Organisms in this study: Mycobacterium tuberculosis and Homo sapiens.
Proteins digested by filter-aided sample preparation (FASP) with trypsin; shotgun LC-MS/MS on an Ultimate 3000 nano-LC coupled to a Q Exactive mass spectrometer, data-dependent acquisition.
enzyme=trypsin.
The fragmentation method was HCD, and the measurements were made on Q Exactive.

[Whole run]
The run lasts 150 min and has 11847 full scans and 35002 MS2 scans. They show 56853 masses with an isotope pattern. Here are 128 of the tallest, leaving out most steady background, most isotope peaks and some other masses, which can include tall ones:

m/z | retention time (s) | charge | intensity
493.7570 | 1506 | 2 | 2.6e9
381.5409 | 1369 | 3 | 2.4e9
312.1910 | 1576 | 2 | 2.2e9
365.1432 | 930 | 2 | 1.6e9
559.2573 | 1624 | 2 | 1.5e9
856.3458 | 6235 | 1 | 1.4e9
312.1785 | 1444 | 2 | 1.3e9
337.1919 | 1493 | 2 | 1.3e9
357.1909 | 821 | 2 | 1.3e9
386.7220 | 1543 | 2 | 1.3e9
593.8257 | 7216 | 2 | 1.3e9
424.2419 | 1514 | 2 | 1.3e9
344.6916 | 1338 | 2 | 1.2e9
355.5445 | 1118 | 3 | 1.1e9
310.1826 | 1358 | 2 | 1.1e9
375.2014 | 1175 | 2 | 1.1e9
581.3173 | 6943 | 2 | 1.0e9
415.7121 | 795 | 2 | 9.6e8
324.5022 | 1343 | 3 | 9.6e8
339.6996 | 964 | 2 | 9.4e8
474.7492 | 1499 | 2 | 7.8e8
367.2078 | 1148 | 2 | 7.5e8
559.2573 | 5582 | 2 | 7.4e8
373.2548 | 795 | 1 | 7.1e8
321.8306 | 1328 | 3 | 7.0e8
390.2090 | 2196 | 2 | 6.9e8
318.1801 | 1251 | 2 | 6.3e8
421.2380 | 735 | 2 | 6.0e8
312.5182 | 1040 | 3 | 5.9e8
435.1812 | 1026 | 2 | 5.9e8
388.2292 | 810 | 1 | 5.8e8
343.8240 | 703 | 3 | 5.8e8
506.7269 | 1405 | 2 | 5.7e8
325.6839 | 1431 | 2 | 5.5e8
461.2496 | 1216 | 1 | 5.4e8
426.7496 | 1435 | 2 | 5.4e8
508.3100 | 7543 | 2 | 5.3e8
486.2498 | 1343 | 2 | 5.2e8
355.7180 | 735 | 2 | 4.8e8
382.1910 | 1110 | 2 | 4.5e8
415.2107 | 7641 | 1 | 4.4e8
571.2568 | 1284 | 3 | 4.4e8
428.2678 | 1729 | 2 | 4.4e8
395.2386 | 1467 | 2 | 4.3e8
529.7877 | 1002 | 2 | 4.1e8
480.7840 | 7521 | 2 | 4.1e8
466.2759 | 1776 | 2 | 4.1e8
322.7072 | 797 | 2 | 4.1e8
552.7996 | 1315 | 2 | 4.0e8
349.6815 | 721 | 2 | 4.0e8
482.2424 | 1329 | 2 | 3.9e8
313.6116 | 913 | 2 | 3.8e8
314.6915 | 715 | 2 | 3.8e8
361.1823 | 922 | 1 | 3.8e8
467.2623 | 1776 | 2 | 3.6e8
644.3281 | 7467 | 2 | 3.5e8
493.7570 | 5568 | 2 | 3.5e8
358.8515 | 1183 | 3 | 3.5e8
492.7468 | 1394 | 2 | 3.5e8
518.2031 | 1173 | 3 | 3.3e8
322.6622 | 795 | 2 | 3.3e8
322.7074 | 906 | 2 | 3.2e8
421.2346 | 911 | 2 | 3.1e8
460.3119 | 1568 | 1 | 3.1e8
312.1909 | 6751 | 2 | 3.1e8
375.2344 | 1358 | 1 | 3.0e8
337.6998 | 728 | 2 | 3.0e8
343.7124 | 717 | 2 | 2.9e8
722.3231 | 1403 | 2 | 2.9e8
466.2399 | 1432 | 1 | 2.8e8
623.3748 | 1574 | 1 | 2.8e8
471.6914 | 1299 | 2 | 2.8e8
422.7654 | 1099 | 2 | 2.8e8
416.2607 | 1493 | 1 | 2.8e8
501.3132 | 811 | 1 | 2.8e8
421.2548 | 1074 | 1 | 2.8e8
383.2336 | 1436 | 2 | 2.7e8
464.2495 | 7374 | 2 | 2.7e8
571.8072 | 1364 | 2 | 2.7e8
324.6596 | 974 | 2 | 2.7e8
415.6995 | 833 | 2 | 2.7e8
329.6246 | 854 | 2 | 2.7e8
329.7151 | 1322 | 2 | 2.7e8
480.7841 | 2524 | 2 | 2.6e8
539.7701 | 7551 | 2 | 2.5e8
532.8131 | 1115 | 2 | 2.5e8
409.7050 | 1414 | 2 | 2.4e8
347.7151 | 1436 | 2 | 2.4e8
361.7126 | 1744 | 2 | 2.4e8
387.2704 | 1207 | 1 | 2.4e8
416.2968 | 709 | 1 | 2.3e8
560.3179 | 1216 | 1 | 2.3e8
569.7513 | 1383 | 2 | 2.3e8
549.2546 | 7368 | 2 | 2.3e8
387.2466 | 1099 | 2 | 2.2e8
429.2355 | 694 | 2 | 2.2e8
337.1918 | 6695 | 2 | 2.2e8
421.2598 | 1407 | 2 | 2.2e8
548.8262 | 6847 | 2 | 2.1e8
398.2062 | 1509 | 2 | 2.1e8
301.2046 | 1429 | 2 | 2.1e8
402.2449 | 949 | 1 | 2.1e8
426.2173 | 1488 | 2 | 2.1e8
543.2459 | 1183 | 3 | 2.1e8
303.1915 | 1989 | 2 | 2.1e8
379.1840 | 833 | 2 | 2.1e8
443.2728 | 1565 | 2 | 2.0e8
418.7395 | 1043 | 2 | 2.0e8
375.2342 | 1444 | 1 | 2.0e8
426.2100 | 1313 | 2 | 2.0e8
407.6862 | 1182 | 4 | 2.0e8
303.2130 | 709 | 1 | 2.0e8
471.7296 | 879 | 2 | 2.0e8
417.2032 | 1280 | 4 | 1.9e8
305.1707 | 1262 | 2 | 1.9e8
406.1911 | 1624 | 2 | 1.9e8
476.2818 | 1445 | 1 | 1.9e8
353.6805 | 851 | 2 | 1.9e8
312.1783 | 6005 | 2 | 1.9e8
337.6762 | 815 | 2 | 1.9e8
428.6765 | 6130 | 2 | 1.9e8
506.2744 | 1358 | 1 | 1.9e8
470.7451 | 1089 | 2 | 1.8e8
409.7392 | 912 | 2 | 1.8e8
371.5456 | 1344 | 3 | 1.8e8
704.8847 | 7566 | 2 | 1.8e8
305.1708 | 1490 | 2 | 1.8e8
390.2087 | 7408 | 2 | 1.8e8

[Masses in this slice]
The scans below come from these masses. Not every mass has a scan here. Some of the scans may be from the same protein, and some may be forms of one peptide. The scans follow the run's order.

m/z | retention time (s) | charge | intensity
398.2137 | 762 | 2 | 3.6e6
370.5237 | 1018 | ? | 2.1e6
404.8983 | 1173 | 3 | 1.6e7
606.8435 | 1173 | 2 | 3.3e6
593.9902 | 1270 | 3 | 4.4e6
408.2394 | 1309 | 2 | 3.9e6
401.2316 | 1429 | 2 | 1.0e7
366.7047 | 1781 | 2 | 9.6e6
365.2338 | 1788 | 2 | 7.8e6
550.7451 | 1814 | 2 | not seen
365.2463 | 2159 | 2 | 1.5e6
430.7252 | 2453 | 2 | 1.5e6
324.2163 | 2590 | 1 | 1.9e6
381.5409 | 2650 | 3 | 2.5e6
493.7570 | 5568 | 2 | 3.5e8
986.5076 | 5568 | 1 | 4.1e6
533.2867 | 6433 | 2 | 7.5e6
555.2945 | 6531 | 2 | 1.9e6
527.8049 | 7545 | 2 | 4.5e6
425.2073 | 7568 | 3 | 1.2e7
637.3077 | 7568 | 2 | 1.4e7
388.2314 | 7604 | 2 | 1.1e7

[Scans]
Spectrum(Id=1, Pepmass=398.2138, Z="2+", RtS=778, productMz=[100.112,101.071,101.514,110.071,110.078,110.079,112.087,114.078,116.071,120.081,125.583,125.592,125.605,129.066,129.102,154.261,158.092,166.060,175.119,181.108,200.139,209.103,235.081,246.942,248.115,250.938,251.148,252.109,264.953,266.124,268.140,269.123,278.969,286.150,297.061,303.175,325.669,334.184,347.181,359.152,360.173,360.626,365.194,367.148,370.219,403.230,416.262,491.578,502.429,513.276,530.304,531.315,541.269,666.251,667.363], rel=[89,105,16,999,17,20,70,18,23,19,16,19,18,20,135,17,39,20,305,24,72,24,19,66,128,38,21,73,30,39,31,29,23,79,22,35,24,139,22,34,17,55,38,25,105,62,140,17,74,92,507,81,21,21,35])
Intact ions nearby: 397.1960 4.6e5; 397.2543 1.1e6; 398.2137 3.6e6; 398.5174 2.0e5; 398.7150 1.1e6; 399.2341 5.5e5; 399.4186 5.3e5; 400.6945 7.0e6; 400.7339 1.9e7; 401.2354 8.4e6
Match: GAHNIQR (0.95)
Fragment ions: 101.071 = a2, 110.071 = immonium H, 112.087 = immonium R-NH3, 129.066 = b2, 158.092 = y1-NH3, 175.119 = y1, 181.108 = int. AH-CO, 209.103 = int. AH, 248.115 = b3-H2O, 252.109 = int. HN, 266.124 = b3, 286.150 = y2-NH3, 303.175 = y2, 325.669 = y5-NH3++, 334.184 = y5++, 365.194 = int. HNI, 416.262 = y3, 513.276 = y4-NH3, 530.304 = y4, 667.363 = y5

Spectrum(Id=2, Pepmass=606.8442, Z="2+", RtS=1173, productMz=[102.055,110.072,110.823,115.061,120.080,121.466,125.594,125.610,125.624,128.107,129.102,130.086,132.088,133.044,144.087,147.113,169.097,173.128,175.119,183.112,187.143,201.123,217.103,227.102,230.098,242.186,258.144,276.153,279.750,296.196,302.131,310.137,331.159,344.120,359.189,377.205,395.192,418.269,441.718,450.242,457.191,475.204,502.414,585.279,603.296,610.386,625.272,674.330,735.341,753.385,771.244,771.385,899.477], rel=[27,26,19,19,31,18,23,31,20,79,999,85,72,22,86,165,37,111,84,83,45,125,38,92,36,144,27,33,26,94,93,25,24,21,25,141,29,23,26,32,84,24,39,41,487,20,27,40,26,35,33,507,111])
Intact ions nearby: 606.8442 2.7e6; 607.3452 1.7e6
Match: VTIKPAPETEK (0.99)
Fragment ions: 102.055 = immonium E, 129.102 = y1-H2O, 130.086 = y1-NH3, 147.113 = y1, 169.097 = int. PA, 173.128 = a2, 183.112 = b2-H2O, 201.123 = b2, 227.102 = int. PE, 242.186 = int. IK, 258.144 = y2-H2O, 276.153 = y2, 296.196 = b3-H2O, 359.189 = y3-H2O, 377.205 = y3, 395.192 = int. PAPE, 450.242 = y8++, 457.191 = int. PETE, 585.279 = y5-H2O, 603.296 = y5, 610.386 = b6, 674.330 = y6, 753.385 = y7-H2O, 771.385 = y7, 899.477 = y8

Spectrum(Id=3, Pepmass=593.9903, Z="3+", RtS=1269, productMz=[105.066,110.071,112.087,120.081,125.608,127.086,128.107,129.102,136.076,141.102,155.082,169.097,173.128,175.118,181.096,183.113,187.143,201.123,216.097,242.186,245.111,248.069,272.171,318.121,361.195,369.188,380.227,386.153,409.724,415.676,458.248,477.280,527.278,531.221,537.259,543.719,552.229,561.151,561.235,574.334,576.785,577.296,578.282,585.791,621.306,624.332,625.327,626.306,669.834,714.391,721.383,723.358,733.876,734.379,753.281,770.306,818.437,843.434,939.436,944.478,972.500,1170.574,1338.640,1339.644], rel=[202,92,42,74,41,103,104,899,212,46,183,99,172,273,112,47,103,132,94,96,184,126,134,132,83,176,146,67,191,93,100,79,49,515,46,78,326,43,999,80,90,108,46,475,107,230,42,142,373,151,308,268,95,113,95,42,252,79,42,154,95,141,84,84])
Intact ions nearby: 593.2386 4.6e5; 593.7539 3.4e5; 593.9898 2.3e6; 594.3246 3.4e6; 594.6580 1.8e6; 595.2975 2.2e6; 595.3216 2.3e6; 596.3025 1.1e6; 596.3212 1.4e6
Compared with scan 2, the neutral mass is about 567.28 Da heavier. The peaks in common include scan 2's b2. Shifted by that mass: that scan's y1 to 714.391 (y6 here), y2 to 843.434 (y7 here), y3 to 944.478 (y8 here), y5 to 1170.574 (y10 here), y7 to 1338.640 (y12 here).
Match: VTIKPAPETEKRPQDA (0.99)
Fragment ions: 112.087 = immonium R-NH3, 173.128 = a2, 183.113 = b2-H2O, 201.123 = b2, 537.259 = y9++, 576.785 = y10-H2O++, 585.791 = y10++, 621.306 = y11++, 669.834 = y12++, 714.391 = y6, 733.876 = y13++, 734.379 = y13++ isotope, 843.434 = y7, 944.478 = y8, 1170.574 = y10, 1338.640 = y12, 1339.644 = y12 isotope

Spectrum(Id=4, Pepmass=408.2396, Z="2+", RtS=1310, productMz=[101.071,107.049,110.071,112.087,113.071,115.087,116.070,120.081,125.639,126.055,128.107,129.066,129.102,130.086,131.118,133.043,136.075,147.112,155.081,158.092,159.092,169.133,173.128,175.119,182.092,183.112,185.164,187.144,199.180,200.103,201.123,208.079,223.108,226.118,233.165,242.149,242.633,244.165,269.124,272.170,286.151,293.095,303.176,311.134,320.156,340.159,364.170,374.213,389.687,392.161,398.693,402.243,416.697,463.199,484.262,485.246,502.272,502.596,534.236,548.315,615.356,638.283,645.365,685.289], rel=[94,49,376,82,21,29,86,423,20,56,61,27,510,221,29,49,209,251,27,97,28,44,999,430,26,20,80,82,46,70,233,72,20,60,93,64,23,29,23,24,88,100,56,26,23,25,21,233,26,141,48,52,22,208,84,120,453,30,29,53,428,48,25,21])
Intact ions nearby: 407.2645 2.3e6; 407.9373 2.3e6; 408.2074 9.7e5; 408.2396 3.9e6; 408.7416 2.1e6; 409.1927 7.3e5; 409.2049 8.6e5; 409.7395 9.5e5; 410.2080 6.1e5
Match: SLIQAQR (0.95); alternatively SILQQAR (0.05)
Fragment ions, taking the likeliest candidate: 101.071 = immonium Q, 112.087 = immonium R-NH3, 158.092 = y1-NH3, 173.128 = a2, 175.119 = y1, 183.112 = b2-H2O, 200.103 = int. QA, 201.123 = b2, 242.149 = int. IQ, 286.151 = y2-NH3, 303.176 = y2, 374.213 = y3, 484.262 = y4-H2O, 485.246 = y4-NH3, 502.272 = y4, 615.356 = y5

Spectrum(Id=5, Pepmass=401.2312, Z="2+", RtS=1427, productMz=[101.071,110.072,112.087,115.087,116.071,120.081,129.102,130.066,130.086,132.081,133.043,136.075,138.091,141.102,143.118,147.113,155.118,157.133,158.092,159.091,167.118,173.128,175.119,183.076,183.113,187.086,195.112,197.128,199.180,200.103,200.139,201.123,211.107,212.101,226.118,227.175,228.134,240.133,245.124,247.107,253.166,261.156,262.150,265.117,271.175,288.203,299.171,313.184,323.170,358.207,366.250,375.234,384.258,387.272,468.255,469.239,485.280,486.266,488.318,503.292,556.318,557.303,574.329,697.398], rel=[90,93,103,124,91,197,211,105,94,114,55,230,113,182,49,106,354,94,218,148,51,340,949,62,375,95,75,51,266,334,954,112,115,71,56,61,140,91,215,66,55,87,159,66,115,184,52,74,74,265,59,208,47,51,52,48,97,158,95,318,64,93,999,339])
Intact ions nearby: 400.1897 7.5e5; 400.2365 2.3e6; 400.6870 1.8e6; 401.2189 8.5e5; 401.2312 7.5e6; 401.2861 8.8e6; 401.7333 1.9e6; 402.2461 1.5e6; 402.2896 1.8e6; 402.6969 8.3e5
Match: NLAQLSR (0.99)
Fragment ions: 101.071 = immonium Q, 112.087 = immonium R-NH3, 158.092 = y1-NH3, 173.128 = int. LS-CO, 175.119 = y1, 183.113 = int. LS-H2O, 200.103 = int. AQ, 200.139 = a2, 201.123 = int. LS, 211.107 = b2-NH3, 228.134 = b2, 245.124 = y2-NH3, 262.150 = y2, 271.175 = a3, 299.171 = b3, 313.184 = int. LAQ, 358.207 = y3-NH3, 375.234 = y3, 485.280 = y4-H2O, 486.266 = y4-NH3, 503.292 = y4, 556.318 = y5-H2O, 557.303 = y5-NH3, 574.329 = y5

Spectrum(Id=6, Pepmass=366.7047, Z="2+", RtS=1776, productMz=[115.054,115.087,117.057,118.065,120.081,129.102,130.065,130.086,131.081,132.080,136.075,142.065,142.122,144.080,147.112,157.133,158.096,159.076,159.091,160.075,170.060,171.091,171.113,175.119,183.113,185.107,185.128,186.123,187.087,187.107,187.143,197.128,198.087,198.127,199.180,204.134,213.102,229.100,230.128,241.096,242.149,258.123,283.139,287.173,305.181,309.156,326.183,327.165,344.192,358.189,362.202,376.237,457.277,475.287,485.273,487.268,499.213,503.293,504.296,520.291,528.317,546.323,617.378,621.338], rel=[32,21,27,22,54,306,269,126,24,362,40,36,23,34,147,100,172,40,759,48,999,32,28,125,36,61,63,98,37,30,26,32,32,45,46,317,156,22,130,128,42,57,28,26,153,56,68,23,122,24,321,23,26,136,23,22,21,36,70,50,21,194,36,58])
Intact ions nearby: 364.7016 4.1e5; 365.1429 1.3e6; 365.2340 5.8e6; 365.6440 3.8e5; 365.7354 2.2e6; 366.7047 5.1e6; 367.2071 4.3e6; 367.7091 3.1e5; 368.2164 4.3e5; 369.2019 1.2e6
Match: WAIGTGK (0.99)
Fragment ions: 129.102 = y1-H2O, 130.086 = y1-NH3, 147.112 = y1, 159.091 = immonium W, 186.123 = y2-H2O, 187.107 = y2-NH3, 204.134 = y2, 230.128 = a2, 242.149 = int. AIG, 258.123 = b2, 287.173 = y3-H2O, 305.181 = y3, 344.192 = y4-H2O, 358.189 = p-NH3++, 362.202 = y4, 457.277 = y5-H2O, 475.287 = y5, 528.317 = y6-H2O, 546.323 = y6

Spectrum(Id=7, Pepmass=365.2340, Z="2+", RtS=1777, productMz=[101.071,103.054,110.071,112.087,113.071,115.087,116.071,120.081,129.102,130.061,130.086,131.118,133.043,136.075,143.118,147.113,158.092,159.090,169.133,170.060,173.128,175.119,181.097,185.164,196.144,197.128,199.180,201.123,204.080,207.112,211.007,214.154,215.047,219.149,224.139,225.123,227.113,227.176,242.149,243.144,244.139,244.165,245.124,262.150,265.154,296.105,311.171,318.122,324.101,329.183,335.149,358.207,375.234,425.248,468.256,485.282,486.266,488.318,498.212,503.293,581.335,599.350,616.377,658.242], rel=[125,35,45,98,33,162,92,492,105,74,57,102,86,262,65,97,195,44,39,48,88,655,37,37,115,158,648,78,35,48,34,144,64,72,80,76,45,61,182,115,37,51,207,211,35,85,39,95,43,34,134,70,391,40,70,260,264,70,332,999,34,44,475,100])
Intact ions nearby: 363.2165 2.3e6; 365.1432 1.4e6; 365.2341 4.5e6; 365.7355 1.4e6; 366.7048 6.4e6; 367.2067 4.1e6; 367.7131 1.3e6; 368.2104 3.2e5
Match: LGALLSR (0.65); alternatively LAGLLSR (0.35)
Fragment ions, taking the likeliest candidate: 112.087 = immonium R-NH3, 143.118 = a2, 158.092 = y1-NH3, 175.119 = y1, 214.154 = a3, 224.139 = b3-H2O, 242.149 = b3, 244.139 = y2-H2O, 245.124 = y2-NH3, 262.150 = y2, 358.207 = y3-NH3, 375.234 = y3, 488.318 = y4, 599.350 = y6-NH3, 616.377 = y6

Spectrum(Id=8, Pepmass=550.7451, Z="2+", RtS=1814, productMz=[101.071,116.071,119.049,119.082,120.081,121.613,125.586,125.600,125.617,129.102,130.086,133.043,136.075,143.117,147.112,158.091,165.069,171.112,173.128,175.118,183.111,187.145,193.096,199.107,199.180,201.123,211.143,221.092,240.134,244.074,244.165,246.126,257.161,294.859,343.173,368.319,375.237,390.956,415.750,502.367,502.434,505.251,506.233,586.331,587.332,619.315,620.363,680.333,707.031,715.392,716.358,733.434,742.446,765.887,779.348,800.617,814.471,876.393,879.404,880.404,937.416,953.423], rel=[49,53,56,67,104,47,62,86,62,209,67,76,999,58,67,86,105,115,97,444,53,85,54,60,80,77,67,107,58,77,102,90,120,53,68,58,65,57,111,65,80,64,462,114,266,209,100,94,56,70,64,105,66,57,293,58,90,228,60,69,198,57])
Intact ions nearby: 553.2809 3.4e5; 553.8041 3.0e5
Match: YGTC[+57.0215]IYQ[-17.0265]GR (0.70)
Fragment ions: 133.043 = immonium C(cam), 136.075 = immonium Y, 158.091 = y1-NH3, 175.118 = y1, 193.096 = a2, 221.092 = b2, 343.173 = y3, 506.233 = y4, 619.315 = y5, 779.348 = y6, 880.404 = y7, 937.416 = y8

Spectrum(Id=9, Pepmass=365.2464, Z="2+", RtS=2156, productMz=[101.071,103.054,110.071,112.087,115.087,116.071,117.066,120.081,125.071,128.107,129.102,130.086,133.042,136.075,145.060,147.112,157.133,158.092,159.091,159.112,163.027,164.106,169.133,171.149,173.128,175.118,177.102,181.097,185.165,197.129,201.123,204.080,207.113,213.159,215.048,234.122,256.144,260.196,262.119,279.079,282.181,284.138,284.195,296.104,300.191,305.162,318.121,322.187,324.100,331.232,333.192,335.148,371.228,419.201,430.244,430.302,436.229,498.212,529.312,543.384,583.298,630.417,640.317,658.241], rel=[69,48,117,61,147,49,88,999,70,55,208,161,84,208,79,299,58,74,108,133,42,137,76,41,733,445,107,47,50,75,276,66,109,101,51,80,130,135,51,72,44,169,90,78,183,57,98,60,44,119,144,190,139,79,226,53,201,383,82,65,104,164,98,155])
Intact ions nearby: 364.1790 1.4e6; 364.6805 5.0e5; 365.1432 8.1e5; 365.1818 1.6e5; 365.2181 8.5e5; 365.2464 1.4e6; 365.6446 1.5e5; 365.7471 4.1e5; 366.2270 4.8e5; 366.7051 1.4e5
Match: VSLVAIK (0.99)
Fragment ions: 129.102 = y1-H2O, 130.086 = y1-NH3, 147.112 = y1, 159.112 = a2, 260.196 = y2, 282.181 = b3-H2O, 300.191 = b3, 331.232 = y3, 430.302 = y4, 543.384 = y5, 630.417 = y6

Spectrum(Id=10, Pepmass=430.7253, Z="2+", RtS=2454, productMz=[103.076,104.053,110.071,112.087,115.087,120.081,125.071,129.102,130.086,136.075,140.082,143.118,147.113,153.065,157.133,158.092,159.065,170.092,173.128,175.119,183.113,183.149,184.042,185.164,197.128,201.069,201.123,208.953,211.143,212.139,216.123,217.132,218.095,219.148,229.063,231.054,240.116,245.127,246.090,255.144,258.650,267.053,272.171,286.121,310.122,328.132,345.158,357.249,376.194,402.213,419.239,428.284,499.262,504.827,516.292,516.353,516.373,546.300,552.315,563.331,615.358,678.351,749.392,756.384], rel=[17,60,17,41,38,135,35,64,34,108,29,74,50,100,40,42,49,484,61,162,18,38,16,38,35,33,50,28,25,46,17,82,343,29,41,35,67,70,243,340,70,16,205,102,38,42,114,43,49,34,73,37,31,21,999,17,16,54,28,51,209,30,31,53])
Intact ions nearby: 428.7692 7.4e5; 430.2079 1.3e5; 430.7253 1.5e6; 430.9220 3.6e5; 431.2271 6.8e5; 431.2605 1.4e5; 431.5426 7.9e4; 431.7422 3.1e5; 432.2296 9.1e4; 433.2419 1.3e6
Match: NMVPFPR (0.99)
Fragment ions: 104.053 = immonium M, 112.087 = immonium R-NH3, 120.081 = immonium F, 158.092 = y1-NH3, 175.119 = y1, 197.128 = int. VP, 217.132 = int. PF-CO, 218.095 = a2, 229.063 = b2-NH3, 245.127 = int. PF, 246.090 = b2, 255.144 = y2-NH3, 258.650 = y4++, 272.171 = y2, 328.132 = b3-NH3, 345.158 = b3, 402.213 = y3-NH3, 419.239 = y3, 499.262 = y4-NH3, 516.292 = y4, 615.358 = y5

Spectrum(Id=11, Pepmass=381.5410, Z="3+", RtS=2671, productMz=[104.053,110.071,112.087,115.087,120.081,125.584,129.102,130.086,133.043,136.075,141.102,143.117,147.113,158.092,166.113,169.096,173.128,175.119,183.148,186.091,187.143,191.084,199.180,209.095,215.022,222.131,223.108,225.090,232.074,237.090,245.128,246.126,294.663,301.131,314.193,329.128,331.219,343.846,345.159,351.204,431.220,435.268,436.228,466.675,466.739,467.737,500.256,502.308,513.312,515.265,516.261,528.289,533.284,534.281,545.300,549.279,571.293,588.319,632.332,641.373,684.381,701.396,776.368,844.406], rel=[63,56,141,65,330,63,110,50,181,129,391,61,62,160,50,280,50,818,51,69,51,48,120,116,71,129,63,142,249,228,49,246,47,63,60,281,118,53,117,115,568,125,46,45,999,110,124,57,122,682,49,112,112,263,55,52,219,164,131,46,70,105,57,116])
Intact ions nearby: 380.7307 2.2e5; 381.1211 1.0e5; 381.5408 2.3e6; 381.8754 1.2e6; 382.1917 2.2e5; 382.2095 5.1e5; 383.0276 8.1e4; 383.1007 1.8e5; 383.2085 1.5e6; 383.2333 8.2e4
Match: IPAC[+57.0215]IAGERR (0.99)
Fragment ions: 112.087 = immonium R-NH3, 133.043 = immonium C(cam), 141.102 = int. PA-CO, 158.092 = y1-NH3, 166.113 = y2++, 169.096 = int. PA, 175.119 = y1, 183.148 = a2, 232.074 = int. AC[+57.0215], 294.663 = y5++, 314.193 = y2-NH3, 329.128 = int. PAC[+57.0215], 331.219 = y2, 343.846 = y9+++, 345.159 = int. AC[+57.0215]I, 351.204 = y6++, 431.220 = y7++, 466.739 = y8++, 500.256 = y4-NH3, 515.265 = y9++, 571.293 = y5-NH3, 588.319 = y5, 684.381 = y6-NH3, 701.396 = y6, 844.406 = y7-NH3

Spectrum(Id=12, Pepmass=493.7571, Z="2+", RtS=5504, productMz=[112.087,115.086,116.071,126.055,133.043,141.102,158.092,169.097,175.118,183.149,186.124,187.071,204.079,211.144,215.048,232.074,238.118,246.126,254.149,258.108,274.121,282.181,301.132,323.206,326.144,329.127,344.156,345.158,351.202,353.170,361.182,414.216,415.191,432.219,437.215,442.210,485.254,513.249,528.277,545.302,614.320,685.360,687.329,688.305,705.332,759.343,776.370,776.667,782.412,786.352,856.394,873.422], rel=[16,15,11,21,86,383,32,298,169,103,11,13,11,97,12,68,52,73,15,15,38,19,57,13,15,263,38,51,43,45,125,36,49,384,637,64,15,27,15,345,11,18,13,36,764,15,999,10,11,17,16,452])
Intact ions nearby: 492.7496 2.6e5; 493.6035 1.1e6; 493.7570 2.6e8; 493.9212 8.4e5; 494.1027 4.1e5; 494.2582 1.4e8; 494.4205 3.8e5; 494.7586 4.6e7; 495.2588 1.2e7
Relative to scan 11, this peptide measures about 156.10 Da lighter. Recurring here: that scan's y1. Shifted by that mass, divided by the ion's charge: that scan's y5 to 432.219 (y4 here), y6 to 545.302 (y5 here), y7++ to 353.170 (y6++ here), y9++ to 437.215 (y8++ here).
Match: IPAC[+57.0215]IAGER (0.99)
Fragment ions: 112.087 = immonium R-NH3, 133.043 = immonium C(cam), 141.102 = int. PA-CO, 158.092 = y1-NH3, 169.097 = int. PA, 175.118 = y1, 183.149 = a2, 187.071 = int. GE, 204.079 = int. AC[+57.0215]-CO, 211.144 = b2, 232.074 = int. AC[+57.0215], 246.126 = int. C[+57.0215]I-CO, 258.108 = int. AGE, 274.121 = int. C[+57.0215]I, 282.181 = b3, 329.127 = int. PAC[+57.0215], 344.156 = y3-NH3, 345.158 = int. AC[+57.0215]I, 353.170 = y6++, 361.182 = y3, 414.216 = a4, 415.191 = y4-NH3, 432.219 = y4, 437.215 = y8++, 442.210 = b4, 513.249 = int. PAC[+57.0215]IA, 528.277 = y5-NH3, 545.302 = y5, 688.305 = y6-NH3, 705.332 = y6, 759.343 = y7-NH3, 776.370 = y7, 856.394 = y8-NH3, 873.422 = y8

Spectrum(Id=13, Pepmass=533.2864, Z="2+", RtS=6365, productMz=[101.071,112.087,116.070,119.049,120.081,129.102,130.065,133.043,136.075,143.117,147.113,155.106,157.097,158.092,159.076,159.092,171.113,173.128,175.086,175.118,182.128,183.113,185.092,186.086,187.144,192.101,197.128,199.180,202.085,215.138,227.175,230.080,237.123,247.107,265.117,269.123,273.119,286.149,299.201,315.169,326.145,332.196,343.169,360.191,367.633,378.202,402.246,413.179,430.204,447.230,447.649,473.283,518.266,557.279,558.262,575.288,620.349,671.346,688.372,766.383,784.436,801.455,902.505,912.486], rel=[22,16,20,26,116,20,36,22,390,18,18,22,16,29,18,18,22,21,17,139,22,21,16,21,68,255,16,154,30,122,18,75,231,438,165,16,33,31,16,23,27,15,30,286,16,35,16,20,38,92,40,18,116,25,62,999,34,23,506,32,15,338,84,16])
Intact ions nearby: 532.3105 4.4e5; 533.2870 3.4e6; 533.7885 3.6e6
Match: YTLIGASGQR (0.99)
Fragment ions: 101.071 = immonium Q, 112.087 = immonium R-NH3, 136.075 = immonium Y, 143.117 = int. IG-CO, 158.092 = y1-NH3, 159.076 = int. AS, 171.113 = int. IG, 175.118 = y1, 186.086 = int. GQ, 187.144 = int. TL-CO, 197.128 = int. TL-H2O, 199.180 = int. LI-CO, 215.138 = int. TL, 227.175 = int. LI, 237.123 = a2, 247.107 = b2-H2O, 265.117 = b2, 273.119 = int. SGQ, 286.149 = y2-NH3, 343.169 = y3-NH3, 360.191 = b3-H2O, 378.202 = b3, 430.204 = y4-NH3, 447.230 = y4, 518.266 = y5, 557.279 = y6-H2O, 558.262 = y6-NH3, 575.288 = y6, 671.346 = y7-NH3, 688.372 = y7, 784.436 = y8-NH3, 801.455 = y8, 902.505 = y9

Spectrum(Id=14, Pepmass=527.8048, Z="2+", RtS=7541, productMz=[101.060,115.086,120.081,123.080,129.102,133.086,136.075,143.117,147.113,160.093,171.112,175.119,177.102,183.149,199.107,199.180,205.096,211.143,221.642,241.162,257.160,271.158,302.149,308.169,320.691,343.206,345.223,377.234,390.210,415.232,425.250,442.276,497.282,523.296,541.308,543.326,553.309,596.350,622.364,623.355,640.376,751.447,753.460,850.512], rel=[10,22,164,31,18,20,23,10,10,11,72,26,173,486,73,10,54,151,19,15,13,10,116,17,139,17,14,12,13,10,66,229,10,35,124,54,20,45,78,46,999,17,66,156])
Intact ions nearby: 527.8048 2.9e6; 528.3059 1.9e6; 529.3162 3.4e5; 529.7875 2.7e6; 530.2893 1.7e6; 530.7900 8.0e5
Match: GFPLPTPARV (0.99)
Fragment ions: 120.081 = immonium F, 171.112 = int. PT-CO, 177.102 = a2, 183.149 = int. PL-CO, 199.107 = int. PT, 205.096 = b2, 211.143 = int. PL, 257.160 = y2-NH3, 302.149 = b3, 320.691 = y6++, 345.223 = y3, 377.234 = y7++, 415.232 = b4, 425.250 = y4-NH3, 442.276 = y4, 523.296 = int. PTPAR, 543.326 = y5, 622.364 = y6-H2O, 623.355 = y6-NH3, 640.376 = y6, 753.460 = y7, 850.512 = y8

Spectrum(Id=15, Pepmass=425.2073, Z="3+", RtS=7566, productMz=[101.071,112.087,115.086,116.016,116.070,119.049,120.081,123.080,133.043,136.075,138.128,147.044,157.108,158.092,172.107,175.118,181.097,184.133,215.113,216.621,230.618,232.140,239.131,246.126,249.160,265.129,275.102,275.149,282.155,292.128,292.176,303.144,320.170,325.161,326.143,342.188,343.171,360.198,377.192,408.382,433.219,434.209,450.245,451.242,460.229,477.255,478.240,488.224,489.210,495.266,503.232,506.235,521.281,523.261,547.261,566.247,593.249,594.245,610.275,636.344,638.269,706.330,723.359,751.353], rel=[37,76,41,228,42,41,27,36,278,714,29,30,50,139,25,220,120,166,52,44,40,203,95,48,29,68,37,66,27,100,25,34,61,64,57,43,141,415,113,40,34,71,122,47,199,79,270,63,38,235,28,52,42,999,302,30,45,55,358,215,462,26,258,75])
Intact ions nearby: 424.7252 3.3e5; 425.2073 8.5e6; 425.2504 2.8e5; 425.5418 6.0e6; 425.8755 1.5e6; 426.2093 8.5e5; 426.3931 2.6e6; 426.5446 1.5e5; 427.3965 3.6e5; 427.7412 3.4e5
Match: RYGTC[+57.0215]IYQGR (0.99)
Fragment ions: 101.071 = immonium Q, 112.087 = immonium R-NH3, 133.043 = immonium C(cam), 136.075 = immonium Y, 157.108 = y1-H2O, 158.092 = y1-NH3, 175.118 = y1, 215.113 = y2-NH3, 230.618 = b4-H2O++, 232.140 = y2, 292.128 = int. YQ, 292.176 = a2, 303.144 = b2-NH3, 320.170 = b2, 342.188 = y3-H2O, 343.171 = y3-NH3, 360.198 = y3, 377.192 = b3, 450.245 = a4, 460.229 = b4-H2O, 478.240 = b4, 506.235 = y4-NH3, 523.261 = y4, 610.275 = a5, 636.344 = y5, 638.269 = b5, 723.359 = a6, 751.353 = b6

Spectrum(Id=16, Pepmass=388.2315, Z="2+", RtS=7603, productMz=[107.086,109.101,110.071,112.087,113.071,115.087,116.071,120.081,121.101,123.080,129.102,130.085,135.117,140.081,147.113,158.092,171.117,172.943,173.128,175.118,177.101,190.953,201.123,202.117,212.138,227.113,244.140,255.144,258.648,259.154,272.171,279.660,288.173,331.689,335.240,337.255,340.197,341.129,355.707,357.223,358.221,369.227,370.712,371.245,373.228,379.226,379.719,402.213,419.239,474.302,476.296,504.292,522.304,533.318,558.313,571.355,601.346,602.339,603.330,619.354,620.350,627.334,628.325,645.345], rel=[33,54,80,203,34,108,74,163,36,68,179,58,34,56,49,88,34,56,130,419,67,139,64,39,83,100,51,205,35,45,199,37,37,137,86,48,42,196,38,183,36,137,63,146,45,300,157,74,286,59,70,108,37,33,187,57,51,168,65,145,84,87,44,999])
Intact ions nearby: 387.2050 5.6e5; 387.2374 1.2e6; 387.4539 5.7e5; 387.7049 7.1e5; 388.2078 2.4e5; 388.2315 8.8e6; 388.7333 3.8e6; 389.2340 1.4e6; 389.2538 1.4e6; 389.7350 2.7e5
Match: LHPVGPR (0.35)
Fragment ions: 110.071 = immonium H, 112.087 = immonium R-NH3, 158.092 = y1-NH3, 175.118 = y1, 255.144 = y2-NH3, 272.171 = y2, 331.689 = y6++, 379.226 = p-H2O++, 379.719 = p-NH3++, 476.296 = a5, 504.292 = b5, 601.346 = b6, 645.345 = y6-NH3

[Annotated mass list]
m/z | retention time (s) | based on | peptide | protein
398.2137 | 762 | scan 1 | GAHNIQR | CTSG
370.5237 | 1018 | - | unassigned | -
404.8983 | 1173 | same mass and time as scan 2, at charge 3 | VTIKPAPETEK | C3
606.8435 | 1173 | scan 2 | VTIKPAPETEK | C3
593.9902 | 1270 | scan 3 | VTIKPAPETEKRPQDA | C3
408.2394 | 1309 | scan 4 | SLIQAQR | PGD
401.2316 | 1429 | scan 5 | NLAQLSR | EPX
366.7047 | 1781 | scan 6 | WAIGTGK | TPI1
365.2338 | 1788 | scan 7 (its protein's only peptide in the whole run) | LGALLSR (uncertain) | ZBED1 (or a close relative), if the peptide is right (rests on one peptide)
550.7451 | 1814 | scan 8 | YGTC[+57.0215]IYQ[-17.0265]GR (uncertain) | DEFA3 (or a close relative), if the peptide is right
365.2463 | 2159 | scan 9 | VSLVAIK | FN1
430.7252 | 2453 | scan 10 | NMVPFPR | TUBB3 (or a close relative)
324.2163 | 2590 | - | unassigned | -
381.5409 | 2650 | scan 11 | IPAC[+57.0215]IAGERR | DEFA3 (or a close relative)
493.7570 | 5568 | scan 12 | IPAC[+57.0215]IAGER | DEFA3 (or a close relative)
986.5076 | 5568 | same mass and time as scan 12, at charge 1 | IPAC[+57.0215]IAGER | DEFA3 (or a close relative)
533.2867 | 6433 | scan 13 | YTLIGASGQR | C3
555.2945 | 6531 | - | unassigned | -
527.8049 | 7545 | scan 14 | GFPLPTPARV | BPI
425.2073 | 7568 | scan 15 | RYGTC[+57.0215]IYQGR | DEFA3 (or a close relative)
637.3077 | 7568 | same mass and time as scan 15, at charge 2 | RYGTC[+57.0215]IYQGR | DEFA3 (or a close relative)
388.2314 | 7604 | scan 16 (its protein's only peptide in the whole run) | LHPVGPR (only a guess) | Uncharacterized protein (A0A654TTB9), if the peptide is right (rests on one peptide)

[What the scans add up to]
- Scans 2, 3 and 13: 3 peptides of Complement C3 (C3, P01024). These scans cover residues 535-544 and 1365-1380 of its 1663 residues.
- Scans 11, 12 and 15: 3 peptides of Neutrophil defensin 3 (DEFA3, P59666). These scans cover residues 70-88 of its 94 residues. Each could also come from a close relative. Scan 8 may belong here too.